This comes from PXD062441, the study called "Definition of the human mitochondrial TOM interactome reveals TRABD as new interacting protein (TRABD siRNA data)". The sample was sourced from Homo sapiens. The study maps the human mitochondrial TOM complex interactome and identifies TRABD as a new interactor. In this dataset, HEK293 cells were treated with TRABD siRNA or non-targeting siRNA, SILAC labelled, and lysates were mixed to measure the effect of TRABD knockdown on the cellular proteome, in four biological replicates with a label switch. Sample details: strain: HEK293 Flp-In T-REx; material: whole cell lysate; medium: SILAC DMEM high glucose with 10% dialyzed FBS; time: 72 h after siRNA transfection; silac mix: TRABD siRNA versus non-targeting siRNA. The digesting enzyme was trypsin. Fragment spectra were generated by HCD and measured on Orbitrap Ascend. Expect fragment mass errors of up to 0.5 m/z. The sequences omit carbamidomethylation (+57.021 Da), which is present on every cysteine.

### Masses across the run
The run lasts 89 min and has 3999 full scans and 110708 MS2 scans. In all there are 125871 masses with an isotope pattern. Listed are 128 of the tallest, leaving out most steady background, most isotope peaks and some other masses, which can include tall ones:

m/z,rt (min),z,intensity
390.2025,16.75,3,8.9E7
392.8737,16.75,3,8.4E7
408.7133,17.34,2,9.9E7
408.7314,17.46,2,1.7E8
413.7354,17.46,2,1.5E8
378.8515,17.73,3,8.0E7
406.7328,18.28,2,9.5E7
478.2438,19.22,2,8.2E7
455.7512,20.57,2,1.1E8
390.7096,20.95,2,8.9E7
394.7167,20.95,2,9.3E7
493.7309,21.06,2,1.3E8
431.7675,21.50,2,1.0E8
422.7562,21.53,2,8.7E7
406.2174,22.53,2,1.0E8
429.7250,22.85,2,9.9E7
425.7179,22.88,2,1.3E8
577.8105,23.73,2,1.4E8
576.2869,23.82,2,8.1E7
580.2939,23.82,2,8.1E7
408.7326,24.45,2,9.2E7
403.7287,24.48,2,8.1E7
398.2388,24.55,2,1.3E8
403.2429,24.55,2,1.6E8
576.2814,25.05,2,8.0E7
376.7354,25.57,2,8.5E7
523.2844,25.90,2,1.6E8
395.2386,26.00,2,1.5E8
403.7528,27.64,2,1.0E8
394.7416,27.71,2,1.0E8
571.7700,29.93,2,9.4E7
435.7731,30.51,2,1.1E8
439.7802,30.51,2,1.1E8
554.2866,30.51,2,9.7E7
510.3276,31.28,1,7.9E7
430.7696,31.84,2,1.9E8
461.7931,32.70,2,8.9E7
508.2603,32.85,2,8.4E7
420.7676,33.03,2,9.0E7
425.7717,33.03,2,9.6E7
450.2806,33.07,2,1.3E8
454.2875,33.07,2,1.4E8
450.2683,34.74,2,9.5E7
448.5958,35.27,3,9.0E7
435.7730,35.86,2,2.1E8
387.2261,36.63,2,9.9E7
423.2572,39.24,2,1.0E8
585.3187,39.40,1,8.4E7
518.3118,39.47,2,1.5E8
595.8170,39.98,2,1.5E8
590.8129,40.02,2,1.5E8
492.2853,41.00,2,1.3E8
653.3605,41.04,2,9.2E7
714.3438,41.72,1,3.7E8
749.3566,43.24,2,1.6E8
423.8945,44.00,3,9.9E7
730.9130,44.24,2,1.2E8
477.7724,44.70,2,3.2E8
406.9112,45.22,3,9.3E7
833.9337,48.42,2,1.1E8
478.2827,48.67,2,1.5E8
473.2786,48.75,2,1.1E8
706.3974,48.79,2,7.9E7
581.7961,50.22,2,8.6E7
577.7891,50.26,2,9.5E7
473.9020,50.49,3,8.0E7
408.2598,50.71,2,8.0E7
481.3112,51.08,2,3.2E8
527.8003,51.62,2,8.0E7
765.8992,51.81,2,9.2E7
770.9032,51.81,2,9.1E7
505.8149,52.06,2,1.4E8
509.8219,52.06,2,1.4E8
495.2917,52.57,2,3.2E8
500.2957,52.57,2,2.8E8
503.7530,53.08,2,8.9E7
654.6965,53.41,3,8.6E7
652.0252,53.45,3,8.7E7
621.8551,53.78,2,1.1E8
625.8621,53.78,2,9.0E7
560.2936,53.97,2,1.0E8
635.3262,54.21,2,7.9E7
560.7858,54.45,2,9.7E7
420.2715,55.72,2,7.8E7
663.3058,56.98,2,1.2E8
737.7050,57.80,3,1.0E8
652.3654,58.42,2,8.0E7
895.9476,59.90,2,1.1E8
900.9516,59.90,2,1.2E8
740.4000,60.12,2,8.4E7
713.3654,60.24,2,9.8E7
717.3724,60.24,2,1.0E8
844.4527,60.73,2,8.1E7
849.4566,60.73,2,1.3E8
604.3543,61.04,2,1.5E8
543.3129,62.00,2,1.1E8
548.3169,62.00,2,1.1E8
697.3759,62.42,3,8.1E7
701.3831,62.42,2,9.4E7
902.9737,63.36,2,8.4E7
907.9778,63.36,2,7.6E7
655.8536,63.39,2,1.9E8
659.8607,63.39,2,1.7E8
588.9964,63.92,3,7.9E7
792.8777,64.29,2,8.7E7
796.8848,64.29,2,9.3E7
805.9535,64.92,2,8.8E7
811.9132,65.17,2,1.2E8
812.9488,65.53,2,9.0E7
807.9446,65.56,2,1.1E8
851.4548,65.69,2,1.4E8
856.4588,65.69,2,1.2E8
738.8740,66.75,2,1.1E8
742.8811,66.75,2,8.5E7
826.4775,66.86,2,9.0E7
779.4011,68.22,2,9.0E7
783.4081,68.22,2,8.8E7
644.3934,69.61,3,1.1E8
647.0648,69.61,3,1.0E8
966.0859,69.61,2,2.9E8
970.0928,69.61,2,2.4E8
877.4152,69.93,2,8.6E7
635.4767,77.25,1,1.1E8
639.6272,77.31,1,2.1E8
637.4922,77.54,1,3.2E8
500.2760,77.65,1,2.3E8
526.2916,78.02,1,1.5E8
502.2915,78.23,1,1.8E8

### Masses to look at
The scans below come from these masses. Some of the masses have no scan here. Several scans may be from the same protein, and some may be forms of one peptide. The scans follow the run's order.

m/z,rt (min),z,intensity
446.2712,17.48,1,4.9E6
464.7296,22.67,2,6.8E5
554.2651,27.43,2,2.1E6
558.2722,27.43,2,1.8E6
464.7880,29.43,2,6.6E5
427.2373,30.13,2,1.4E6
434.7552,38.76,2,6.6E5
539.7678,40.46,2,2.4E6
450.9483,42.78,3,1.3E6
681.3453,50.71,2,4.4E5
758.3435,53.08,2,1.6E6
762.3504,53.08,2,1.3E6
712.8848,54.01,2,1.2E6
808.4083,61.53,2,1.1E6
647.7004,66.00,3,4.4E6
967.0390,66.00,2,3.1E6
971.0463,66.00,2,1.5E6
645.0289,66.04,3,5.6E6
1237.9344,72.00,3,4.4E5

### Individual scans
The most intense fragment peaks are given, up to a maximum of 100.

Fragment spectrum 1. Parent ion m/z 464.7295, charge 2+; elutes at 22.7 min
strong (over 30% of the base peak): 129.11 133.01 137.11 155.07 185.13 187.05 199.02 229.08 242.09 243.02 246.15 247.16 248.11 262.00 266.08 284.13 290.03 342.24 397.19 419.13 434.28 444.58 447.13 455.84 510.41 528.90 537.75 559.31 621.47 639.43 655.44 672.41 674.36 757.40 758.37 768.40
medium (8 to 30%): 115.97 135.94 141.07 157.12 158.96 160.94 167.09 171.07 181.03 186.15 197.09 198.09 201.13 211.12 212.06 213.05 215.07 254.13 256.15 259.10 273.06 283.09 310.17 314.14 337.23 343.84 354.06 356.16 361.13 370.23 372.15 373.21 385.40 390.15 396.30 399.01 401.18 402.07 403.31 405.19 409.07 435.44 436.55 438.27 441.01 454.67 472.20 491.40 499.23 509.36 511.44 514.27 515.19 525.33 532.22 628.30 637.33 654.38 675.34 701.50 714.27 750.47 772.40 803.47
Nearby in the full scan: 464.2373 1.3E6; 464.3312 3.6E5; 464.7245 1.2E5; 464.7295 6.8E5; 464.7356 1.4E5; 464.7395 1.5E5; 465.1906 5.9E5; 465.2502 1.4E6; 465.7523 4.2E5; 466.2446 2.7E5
Fragment annotation: a1 (133.01), y1-18 (137.11), y1 (155.07), a2 (262.00), y2 (284.13), b2 (290.03), y3 (397.19), b3-18 (401.18), b3 (419.13), parent-18^2+ (455.84), y4 (510.41), b4 (532.22), y5 (639.43), y6 (768.40)
Candidate: CEELLEK(+8) - 0.99
Source protein: Core histone macro-H2A.1 (MACROH2A1, O75367) (or a close relative)

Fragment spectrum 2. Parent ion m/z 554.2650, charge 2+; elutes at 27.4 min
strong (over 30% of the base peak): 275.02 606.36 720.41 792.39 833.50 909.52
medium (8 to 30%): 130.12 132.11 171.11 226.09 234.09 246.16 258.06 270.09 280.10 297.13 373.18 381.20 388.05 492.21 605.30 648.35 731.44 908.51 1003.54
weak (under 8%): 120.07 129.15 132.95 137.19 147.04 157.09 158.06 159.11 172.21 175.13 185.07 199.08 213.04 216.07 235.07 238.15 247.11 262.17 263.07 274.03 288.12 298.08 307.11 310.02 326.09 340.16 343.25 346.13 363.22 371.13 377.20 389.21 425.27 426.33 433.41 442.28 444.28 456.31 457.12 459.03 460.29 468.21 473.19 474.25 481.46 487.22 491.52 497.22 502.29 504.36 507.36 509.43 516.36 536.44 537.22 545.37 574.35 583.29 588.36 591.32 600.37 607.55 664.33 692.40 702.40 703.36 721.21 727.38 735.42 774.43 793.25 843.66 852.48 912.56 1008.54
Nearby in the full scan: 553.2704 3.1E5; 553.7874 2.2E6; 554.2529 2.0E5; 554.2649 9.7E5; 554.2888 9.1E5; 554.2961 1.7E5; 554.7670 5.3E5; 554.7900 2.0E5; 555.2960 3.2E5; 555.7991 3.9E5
Fragment annotation: imm F (120.07), y1-17 (130.12), y1 (147.04), y2-18 (216.07), y2 (234.09), y4-18^2+ (246.16), b2-17 (258.06), b2 (275.02), y3-18 (363.22), b3-17 (371.13), y3 (381.20), b3 (388.05), b3 isotope (389.21), y4-17 (492.21), b4 (502.29), y5-18 (588.36), y5 (606.36), y5 isotope (607.55), y6-18 (702.40), y6-17 (703.36), y6 (720.41), b6 (727.38), y7 (833.50)
Candidate: NCLNPQFSK - 0.99
Source protein: Copine-3 (CPNE3, O75131)

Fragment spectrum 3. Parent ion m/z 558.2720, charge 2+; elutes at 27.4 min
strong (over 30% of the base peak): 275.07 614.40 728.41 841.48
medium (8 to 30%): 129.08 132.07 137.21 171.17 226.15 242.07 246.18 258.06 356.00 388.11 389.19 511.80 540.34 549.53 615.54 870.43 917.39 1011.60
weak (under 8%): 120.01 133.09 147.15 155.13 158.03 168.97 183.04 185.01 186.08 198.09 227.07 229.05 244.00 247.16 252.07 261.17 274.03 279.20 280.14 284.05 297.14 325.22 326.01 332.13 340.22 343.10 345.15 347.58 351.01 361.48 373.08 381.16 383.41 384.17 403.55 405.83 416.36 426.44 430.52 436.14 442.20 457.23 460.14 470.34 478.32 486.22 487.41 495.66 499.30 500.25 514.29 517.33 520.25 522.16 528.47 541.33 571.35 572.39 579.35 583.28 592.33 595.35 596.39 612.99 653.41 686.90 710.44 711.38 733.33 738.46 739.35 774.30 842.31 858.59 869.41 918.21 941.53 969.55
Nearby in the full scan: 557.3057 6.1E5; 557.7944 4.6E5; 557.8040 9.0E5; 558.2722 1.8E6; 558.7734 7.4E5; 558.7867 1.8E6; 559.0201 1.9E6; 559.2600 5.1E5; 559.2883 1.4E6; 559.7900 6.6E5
Compared with scan 2, the neutral mass is about 8.01 Da heavier. The peaks in common include scan 2's b2 and b3. Shifted by that mass: that scan's y1 to 155.13, y2 to 242.07, y3 to 389.19, y5 to 614.40, y6 to 728.41.
Fragment annotation: imm F (120.01), y1 (155.13), y2 (242.07), b2-17 (258.06), b2 (275.07), b3 (388.11), y3 (389.19), y4-18 (499.30), y4-17 (500.25), y4 (517.33), parent-18^2+ (549.53), y5-18 (596.39), y5 (614.40), y5 isotope (615.54), y6 (728.41), y7 (841.48), y7 isotope (842.31)
Candidate: NCLNPQFSK(+8) - 0.99
Source protein: Copine-3 (CPNE3, O75131)

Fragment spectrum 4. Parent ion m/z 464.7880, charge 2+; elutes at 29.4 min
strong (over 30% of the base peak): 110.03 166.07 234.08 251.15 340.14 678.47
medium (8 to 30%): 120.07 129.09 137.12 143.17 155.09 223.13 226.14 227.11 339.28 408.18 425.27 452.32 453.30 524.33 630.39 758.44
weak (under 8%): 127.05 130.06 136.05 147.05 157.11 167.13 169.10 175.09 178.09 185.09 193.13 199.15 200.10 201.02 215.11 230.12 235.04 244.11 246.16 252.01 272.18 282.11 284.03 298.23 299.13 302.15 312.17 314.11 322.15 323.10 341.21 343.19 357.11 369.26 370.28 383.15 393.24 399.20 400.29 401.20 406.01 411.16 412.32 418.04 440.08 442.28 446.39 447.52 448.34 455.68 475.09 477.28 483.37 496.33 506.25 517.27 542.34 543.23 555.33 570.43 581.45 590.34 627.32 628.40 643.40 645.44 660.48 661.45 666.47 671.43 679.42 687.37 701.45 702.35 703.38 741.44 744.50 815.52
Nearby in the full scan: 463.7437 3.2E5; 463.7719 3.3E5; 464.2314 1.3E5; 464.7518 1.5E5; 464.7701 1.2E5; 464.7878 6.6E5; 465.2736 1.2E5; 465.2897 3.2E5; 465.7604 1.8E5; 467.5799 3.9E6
Fragment annotation: imm H (110.03), y1-18 (137.12), y1 (155.09), a2 (223.13), y2 (226.14), b2 (251.15), y3 (339.28), y6^2+ (340.14), y7^2+ (408.18), y4 (452.32), b4 (477.28), y5 (581.45), b5 (590.34), y6 (678.47), y6 isotope (679.42), b6 (703.38), y7 (815.52)
Candidate: IHPELLAK(+8) - 0.99
Source protein: Core histone macro-H2A.1 (MACROH2A1, O75367) (or a close relative)

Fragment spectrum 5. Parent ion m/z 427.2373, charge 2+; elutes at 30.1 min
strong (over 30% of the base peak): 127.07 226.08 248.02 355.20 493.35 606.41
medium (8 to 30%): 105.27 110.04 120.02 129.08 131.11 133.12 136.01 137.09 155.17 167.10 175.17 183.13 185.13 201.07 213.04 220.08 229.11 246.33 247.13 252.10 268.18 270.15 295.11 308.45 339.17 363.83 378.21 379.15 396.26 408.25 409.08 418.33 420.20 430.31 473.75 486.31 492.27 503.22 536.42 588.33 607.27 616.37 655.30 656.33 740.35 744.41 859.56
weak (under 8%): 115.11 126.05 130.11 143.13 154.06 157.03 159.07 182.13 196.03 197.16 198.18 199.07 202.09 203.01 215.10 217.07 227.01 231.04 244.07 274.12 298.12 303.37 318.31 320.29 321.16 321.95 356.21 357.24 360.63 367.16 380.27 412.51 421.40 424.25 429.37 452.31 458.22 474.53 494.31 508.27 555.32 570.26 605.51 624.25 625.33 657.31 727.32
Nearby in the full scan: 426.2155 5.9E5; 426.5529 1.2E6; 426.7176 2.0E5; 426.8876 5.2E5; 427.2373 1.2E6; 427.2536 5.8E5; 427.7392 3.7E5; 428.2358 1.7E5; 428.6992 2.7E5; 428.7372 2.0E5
Fragment annotation: y1-18 (137.09), y1 (155.17), a2 (220.08), b2 (248.02), y2 (268.18), y3 (396.26), parent-18^2+ (418.33), b4 (458.22), y4 (493.35), y4 isotope (494.31), y5 (606.41), y5 isotope (607.27)
Candidate: SCLPQIK(+8) - 0.99
Source protein: Copine-3 (CPNE3, O75131)

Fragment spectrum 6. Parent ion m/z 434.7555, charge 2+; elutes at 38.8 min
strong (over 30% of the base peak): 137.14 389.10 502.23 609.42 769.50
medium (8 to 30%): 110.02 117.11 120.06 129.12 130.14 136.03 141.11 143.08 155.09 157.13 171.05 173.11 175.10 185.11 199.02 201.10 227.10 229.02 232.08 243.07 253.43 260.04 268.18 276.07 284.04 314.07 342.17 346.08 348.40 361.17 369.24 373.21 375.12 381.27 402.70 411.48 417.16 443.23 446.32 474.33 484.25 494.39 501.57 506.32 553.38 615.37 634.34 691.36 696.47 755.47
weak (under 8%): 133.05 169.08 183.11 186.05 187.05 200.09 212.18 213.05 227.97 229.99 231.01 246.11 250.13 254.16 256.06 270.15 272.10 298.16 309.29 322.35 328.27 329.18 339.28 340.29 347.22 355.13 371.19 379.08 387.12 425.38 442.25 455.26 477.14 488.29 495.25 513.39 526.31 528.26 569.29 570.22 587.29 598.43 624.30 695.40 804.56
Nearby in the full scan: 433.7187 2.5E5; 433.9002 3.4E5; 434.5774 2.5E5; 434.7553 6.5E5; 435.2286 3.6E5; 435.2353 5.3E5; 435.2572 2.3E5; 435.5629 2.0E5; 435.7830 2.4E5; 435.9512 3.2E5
Fragment annotation: y1-18 (137.14), y1 (155.09), a2 (232.08), b2 (260.04), y2 (268.18), b3 (375.12), y3 (381.27), b4 (488.29), y4 (494.39), y4 isotope (495.25), y5 (609.42), y6 (769.50)
Candidate: VCDLLLK(+8) - 0.99
Source protein: Ankyrin repeat domain-containing protein 17 (ANKRD17, O75179)

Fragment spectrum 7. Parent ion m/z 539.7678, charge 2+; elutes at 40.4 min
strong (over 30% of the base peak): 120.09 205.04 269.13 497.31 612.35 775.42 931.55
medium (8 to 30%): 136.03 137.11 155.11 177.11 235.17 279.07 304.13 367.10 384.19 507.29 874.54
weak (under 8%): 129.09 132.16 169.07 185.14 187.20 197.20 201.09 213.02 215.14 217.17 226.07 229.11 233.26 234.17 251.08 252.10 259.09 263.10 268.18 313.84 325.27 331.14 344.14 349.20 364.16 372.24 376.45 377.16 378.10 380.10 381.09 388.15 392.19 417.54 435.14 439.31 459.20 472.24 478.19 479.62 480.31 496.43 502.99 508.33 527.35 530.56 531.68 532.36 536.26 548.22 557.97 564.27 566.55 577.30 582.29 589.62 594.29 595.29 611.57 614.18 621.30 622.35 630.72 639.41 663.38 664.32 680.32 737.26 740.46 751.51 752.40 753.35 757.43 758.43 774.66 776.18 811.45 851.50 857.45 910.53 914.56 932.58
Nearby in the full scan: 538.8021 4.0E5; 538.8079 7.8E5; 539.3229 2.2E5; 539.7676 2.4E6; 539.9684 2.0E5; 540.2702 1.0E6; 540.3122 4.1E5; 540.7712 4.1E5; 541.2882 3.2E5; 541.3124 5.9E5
Fragment annotation: imm Y (136.03), y1 (155.11), a2 (177.11), b2 (205.04), y2 (269.13), b3 (304.13), y3-17 (367.10), y3 (384.19), y4 (497.31), b5-18 (564.27), b5 (582.29), y5-18 (594.29), y5-17 (595.29), y5 (612.35), y6 (775.42), y7-17 (857.45), y7 (874.54), y8 (931.55), y8 isotope (932.58)
Candidate: FGVYDIDNK(+8) - 0.99
Source protein: Copine-3 (CPNE3, O75131)

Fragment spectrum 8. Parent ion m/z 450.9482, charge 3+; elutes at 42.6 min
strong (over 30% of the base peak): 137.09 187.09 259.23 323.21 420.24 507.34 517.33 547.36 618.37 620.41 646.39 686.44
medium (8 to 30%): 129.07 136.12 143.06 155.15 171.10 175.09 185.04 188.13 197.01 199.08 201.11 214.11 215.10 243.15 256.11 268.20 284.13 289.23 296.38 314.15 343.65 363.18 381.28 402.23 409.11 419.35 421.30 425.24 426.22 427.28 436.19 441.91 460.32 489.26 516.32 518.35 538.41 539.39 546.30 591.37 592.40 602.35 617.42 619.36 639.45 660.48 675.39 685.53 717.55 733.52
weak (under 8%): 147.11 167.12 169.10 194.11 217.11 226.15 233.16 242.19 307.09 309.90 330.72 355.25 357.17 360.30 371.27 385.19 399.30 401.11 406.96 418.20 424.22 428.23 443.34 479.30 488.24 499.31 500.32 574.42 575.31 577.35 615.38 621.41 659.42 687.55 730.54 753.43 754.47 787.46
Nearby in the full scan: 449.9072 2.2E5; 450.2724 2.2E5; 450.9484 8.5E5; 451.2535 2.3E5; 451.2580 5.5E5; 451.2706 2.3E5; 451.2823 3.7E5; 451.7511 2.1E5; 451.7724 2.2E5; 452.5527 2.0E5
Fragment annotation: y1-18 (137.09), y1 (155.15), b2 (194.11), y2 (226.15), y5^2+ (259.23), b3-18 (289.23), y3 (323.21), y4-18 (402.23), y4 (420.24), y4 isotope (421.30), b4 (436.19), b5-18 (489.26), y5-18 (499.31), b5 (507.34), y5 (517.33), y5 isotope (518.35), b6-18 (602.35), y6 (618.37), y6 isotope (619.36), b6 (620.41), b6 isotope (621.41), b7 (733.52)
Candidate: GK(+8)LEAIITPPPAK(+8) - 0.99
Source protein: Core histone macro-H2A.1 (MACROH2A1, O75367)

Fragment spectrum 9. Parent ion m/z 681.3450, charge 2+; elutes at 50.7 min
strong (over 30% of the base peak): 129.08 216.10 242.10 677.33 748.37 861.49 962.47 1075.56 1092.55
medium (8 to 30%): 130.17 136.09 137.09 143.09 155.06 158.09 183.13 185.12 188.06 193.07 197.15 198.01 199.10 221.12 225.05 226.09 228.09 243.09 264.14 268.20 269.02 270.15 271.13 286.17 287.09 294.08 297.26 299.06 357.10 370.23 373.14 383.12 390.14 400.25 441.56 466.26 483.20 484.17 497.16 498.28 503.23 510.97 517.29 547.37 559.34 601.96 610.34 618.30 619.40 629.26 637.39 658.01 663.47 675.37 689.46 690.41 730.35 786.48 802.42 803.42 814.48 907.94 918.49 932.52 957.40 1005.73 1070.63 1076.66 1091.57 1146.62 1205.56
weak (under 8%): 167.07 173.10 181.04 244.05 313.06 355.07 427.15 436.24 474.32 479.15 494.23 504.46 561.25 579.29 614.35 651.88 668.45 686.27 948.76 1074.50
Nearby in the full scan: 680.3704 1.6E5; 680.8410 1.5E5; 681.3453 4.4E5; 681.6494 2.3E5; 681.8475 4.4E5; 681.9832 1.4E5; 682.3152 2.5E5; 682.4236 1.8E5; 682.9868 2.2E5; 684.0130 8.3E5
Fragment annotation: y1-18 (167.07), y1 (185.12), a2 (188.06), b2-18 (198.01), b2 (216.10), y2 (242.10), b3-17 (270.15), b3 (287.09), y3 (370.23), b4-17 (383.12), b4 (400.25), b5-18 (483.20), y4 (517.29), b6 (614.35), b7-17 (668.45), y5 (677.33), y6 (748.37), y7 (861.49), y8 (962.47), y9 (1075.56), y9 isotope (1076.66), a10 (1092.55), y10 (1146.62)
Candidate: NTALTLACFQGR(+10) - 0.99
Source protein: Ankyrin repeat domain-containing protein 17 (ANKRD17, O75179) (or a close relative)

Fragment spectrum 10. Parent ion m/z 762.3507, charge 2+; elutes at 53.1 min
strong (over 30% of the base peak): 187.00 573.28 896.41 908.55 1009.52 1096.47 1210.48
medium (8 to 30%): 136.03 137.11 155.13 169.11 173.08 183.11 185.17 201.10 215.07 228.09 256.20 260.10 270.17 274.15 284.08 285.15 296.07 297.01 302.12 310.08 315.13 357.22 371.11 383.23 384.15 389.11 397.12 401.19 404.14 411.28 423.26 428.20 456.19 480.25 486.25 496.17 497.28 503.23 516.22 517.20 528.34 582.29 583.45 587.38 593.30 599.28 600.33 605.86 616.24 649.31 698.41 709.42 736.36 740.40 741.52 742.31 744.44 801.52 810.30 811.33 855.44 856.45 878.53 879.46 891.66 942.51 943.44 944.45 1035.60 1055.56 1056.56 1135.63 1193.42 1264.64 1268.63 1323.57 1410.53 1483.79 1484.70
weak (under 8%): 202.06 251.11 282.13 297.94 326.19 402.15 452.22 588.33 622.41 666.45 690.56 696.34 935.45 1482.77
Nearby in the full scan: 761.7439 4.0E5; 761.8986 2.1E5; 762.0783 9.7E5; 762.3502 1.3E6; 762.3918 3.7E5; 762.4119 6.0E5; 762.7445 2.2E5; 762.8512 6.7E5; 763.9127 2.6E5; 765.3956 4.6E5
Fragment annotation: imm Y (136.03), y1-18 (137.11), y1 (155.13), a2 (173.08), b2-18 (183.11), b2 (201.10), y2 (270.17), y3-18 (383.23), y3 (401.19), b4-17 (411.28), b4 (428.20), b5-18 (497.28), y4 (516.22), y5 (573.28), y10^2+ (605.86), y6 (736.36), y7 (896.41), y8 (1009.52), y9 (1096.47), y10 (1210.48), y11 (1323.57), y12 (1410.53)
Candidate: ISLNSLCYGDMDK(+8) - 0.99
Source protein: Copine-3 (CPNE3, O75131)

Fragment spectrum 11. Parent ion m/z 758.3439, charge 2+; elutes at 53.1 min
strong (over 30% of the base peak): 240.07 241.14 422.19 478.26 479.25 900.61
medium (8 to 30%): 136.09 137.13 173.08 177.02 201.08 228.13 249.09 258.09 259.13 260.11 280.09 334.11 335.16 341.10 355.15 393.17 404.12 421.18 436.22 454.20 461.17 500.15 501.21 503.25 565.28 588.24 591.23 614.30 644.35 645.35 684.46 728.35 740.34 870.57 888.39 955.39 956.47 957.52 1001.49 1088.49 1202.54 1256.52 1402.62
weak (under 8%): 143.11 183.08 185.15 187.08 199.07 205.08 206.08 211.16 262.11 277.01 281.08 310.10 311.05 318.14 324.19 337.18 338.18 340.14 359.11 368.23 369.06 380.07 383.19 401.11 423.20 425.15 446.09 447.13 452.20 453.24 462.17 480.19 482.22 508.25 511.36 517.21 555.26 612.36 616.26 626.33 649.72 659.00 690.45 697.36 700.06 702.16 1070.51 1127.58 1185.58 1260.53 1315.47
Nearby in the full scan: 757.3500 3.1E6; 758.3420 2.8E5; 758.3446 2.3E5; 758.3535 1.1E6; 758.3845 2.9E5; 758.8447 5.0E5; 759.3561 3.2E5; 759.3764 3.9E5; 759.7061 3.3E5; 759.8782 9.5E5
Against scan 10, this peptide measures about 8.01 Da lighter. Recurring here: that scan's b2. Moved by the same mass: that scan's y2 to 262.11, y3 to 393.17, y4 to 508.25, y5 to 565.28, y6 to 728.35.
Fragment annotation: imm Y (136.09), a2 (173.08), b2-18 (183.08), b2 (201.08), y2 (262.11), y3 (393.17), y8^2+ (501.21), y4 (508.25), y5 (565.28), y6 (728.35), y7 (888.39), y8 (1001.49), y9-18 (1070.51), y9 (1088.49), y10-17 (1185.58), y10 (1202.54), y12 (1402.62)
Candidate: ISLNSLCYGDMDK - 0.99
Source protein: Copine-3 (CPNE3, O75131)

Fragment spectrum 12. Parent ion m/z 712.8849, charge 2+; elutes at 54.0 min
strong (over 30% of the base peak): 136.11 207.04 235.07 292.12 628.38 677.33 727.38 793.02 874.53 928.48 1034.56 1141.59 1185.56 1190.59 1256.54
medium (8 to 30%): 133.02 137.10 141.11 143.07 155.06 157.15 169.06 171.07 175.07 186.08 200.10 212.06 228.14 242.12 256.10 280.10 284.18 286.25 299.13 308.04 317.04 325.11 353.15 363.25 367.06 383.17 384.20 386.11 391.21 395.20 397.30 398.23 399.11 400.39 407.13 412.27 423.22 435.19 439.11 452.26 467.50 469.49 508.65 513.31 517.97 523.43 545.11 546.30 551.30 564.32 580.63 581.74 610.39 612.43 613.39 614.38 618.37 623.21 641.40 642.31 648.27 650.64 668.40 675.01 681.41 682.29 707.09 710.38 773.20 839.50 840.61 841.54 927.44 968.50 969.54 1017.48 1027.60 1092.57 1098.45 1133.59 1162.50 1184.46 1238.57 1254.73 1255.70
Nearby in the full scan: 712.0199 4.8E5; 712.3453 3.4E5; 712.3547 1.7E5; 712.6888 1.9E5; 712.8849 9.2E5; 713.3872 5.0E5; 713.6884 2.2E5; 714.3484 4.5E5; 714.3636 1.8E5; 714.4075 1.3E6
Fragment annotation: a2 (143.07), y1 (155.06), b2 (171.07), b3 (284.18), y3 (383.17), b4 (398.23), y5 (610.39), y6 (681.41), b7-17 (727.38), y7 (841.54), y8 (928.48), y9 (1027.60), y10 (1141.59), y11 (1254.73), y11 isotope (1255.70)
Candidate: VALNVSCANLLDK(+8) - 0.99
Source protein: Copine-3 (CPNE3, O75131)

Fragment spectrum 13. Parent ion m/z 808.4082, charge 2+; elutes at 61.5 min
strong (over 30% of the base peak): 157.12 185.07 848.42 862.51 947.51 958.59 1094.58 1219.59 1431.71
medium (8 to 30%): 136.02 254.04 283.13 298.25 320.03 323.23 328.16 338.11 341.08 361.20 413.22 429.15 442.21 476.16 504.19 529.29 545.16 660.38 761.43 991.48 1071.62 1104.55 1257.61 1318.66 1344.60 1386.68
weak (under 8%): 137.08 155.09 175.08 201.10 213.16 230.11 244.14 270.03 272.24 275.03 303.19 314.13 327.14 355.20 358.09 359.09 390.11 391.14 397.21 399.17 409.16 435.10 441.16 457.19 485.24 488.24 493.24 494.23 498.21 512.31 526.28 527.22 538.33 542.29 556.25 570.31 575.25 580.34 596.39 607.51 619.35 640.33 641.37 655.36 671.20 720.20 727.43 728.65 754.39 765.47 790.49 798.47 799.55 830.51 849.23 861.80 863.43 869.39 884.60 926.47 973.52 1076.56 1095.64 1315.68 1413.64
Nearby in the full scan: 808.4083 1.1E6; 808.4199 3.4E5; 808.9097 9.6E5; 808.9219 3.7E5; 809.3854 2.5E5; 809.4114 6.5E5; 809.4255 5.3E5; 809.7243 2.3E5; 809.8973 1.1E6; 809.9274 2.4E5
Fragment annotation: imm Y (136.02), y1 (155.09), a2 (157.12), b2 (185.07), a3 (244.14), b3-18 (254.04), b3 (272.24), b4-18 (341.08), y3 (355.20), y4 (442.21), a5 (494.23), b5-18 (504.19), y5-17 (512.31), y5 (529.29), a6 (641.37), y6 (660.38), y7 (761.43), y8 (848.42), y8 isotope (849.23), y9 (947.51), y10-18 (1076.56), y10 (1094.58), y10 isotope (1095.64), y11 (1257.61), y12 (1344.60), y13-18 (1413.64), y13 (1431.71)
Candidate: AISSYFVSTMSSSIK(+8) - 0.99
Source protein: Core histone macro-H2A.1 (MACROH2A1, O75367)

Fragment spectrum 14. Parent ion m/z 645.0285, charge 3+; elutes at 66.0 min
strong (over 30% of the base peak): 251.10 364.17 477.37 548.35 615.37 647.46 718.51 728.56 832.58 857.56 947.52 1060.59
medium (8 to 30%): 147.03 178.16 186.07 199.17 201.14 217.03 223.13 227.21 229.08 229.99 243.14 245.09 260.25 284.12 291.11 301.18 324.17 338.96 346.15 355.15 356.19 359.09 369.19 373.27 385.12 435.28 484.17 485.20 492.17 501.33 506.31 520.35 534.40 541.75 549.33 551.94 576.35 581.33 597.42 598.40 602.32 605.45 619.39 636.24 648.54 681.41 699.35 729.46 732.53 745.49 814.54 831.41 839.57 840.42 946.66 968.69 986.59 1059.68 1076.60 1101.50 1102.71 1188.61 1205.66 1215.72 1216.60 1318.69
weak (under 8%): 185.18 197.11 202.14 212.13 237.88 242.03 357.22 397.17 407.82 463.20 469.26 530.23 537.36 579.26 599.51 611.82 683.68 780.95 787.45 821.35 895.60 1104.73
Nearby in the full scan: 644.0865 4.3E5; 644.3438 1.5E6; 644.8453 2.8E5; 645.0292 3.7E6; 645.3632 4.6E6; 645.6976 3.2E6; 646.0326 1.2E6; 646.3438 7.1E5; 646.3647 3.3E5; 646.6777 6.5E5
Fragment annotation: y1 (147.03), a2 (223.13), b2 (251.10), y2 (260.25), b3 (364.17), y3 (373.27), b8-18^2+ (407.82), b4 (477.37), y4 (501.33), b5 (548.35), b5 isotope (549.33), y5-18 (597.42), y5-17 (598.40), y5-17 isotope (599.51), y5 (615.37), b6 (647.46), b6 isotope (648.54), b7 (718.51), y6 (728.56), y6 isotope (729.46), b14^2+ (780.95), b8-18 (814.54), b8 (832.58), y7-18 (839.57), y7-18 isotope (840.42), y7 (857.56), b9 (947.52), y8 (986.59), b10 (1076.60), b11 (1205.66), y10 (1215.72), y10 isotope (1216.60), b12 (1318.69)
Candidate: HILLAVANDEELNQLLK - 0.99
Source protein: Core histone macro-H2A.1 (MACROH2A1, O75367) (or a close relative)

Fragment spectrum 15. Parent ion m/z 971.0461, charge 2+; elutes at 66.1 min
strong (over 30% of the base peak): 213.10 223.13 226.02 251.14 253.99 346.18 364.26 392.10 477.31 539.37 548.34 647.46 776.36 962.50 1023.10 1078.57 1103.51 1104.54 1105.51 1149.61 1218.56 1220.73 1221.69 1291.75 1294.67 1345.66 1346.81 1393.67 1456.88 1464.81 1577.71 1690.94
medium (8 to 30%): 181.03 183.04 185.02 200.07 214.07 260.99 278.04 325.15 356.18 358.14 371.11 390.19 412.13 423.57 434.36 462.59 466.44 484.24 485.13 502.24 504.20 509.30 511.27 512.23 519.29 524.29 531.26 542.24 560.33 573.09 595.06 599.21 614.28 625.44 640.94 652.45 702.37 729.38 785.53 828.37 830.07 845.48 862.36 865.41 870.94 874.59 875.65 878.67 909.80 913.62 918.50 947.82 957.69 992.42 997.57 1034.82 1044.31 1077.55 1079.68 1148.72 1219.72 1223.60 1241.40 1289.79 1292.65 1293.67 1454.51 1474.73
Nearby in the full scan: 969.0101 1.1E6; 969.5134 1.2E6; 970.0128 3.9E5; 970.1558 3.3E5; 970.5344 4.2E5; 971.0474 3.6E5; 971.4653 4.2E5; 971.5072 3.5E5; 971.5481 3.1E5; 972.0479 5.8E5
Compared with scan 14, this peptide measures about 8.01 Da heavier. Recurring here: that scan's b2, b3, b4, b5 and b6. Shifted by that mass: that scan's y4 to 509.30, y7 to 865.41, y10 to 1223.60.
Fragment annotation: a2 (223.13), b2 (251.14), b3-18 (346.18), b3 (364.26), b4 (477.31), y4 (509.30), b5 (548.34), b6 (647.46), y7 (865.41), parent-18^2+ (962.50), y10 (1223.60), y11 (1294.67), y12 (1393.67), y13 (1464.81), y14 (1577.71), y15 (1690.94)
Candidate: HILLAVANDEELNQLLK(+8) - 0.99
Source protein: Core histone macro-H2A.1 (MACROH2A1, O75367) (or a close relative)

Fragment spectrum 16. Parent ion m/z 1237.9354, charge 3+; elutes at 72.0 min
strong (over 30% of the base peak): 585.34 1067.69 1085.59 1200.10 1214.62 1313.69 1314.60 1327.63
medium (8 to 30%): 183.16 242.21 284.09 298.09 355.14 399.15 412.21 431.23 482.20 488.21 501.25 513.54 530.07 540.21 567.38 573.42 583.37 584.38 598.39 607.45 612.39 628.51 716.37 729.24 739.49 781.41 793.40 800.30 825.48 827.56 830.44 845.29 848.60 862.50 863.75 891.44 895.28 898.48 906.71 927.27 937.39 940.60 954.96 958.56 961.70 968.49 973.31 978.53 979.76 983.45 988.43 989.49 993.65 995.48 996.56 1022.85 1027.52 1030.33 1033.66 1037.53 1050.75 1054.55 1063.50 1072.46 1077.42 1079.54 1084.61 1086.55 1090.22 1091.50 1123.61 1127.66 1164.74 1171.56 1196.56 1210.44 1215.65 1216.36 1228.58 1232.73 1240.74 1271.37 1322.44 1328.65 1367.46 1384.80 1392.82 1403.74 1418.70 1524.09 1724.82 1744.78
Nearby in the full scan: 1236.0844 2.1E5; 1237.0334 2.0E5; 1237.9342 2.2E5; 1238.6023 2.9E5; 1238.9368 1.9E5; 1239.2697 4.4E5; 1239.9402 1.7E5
Fragment annotation: y3 (488.21), y4-18 or b5-17 (567.38), b5 (584.38), y4 (585.34), y5 (716.37), b16-18^2+ (825.48), y6 (830.44), b9-18 (978.53), y8 (988.43), b10 (1067.69), y9 (1085.59), y9 isotope (1086.55), b21^2+ (1127.66), y10-18 or b11-18 (1196.56), y21^2+ (1200.10), y10 or b11 (1214.62), b23-18^2+ or y22-18^2+ (1240.74), b12 (1313.69), b12 isotope (1314.60), y11 (1327.63), y11 isotope (1328.65), y15 (1744.78)
Candidate: K(+8)IGYNPDTVAFVPISGWNGDNMLEPSANMPWFK(+8) - 0.99
Source protein: Elongation factor 1-alpha 1 (EEF1A1, P68104) (or a close relative)

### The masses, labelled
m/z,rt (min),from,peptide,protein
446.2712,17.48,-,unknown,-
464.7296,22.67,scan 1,CEELLEK(+8),MACROH2A1 (or a close relative)
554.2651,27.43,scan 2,NCLNPQFSK,CPNE3
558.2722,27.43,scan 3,NCLNPQFSK(+8),CPNE3
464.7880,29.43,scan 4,IHPELLAK(+8),MACROH2A1 (or a close relative)
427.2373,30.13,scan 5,SCLPQIK(+8),CPNE3
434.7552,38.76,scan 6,VCDLLLK(+8),ANKRD17
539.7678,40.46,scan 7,FGVYDIDNK(+8),CPNE3
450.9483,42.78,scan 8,GK(+8)LEAIITPPPAK(+8),MACROH2A1
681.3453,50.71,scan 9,NTALTLACFQGR(+10),ANKRD17 (or a close relative)
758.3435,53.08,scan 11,ISLNSLCYGDMDK,CPNE3
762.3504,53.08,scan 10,ISLNSLCYGDMDK(+8),CPNE3
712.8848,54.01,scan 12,VALNVSCANLLDK(+8),CPNE3
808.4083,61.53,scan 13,AISSYFVSTMSSSIK(+8),MACROH2A1
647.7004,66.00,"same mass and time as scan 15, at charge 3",HILLAVANDEELNQLLK(+8),MACROH2A1 (or a close relative)
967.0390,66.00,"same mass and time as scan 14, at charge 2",HILLAVANDEELNQLLK,MACROH2A1 (or a close relative)
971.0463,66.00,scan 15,HILLAVANDEELNQLLK(+8),MACROH2A1 (or a close relative)
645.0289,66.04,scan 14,HILLAVANDEELNQLLK,MACROH2A1 (or a close relative)
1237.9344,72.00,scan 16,K(+8)IGYNPDTVAFVPISGWNGDNMLEPSANMPWFK(+8),EEF1A1 (or a close relative)

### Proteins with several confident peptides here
- Scans 1, 4, 8, 13, 14 and 15: 5 peptides of Core histone macro-H2A.1 (MACROH2A1, O75367). These scans cover residues 80-96, 109-116, 122-134, 283-289 and 330-344 of its 369 residues. 3 of the peptides could also come from a close relative.
- Scans 2, 3, 5, 7, 10, 11 and 12: 5 peptides of Copine-3 (CPNE3, O75131). These scans cover residues 9-21, 53-61, 77-85, 196-208 and 384-390 of its 537 residues.
- Scans 6 and 9: 2 peptides of Ankyrin repeat domain-containing protein 17 (ANKRD17, O75179). These scans cover residues 57-63 and 1253-1264 of its 2603 residues. 1 of the peptides could also come from a close relative.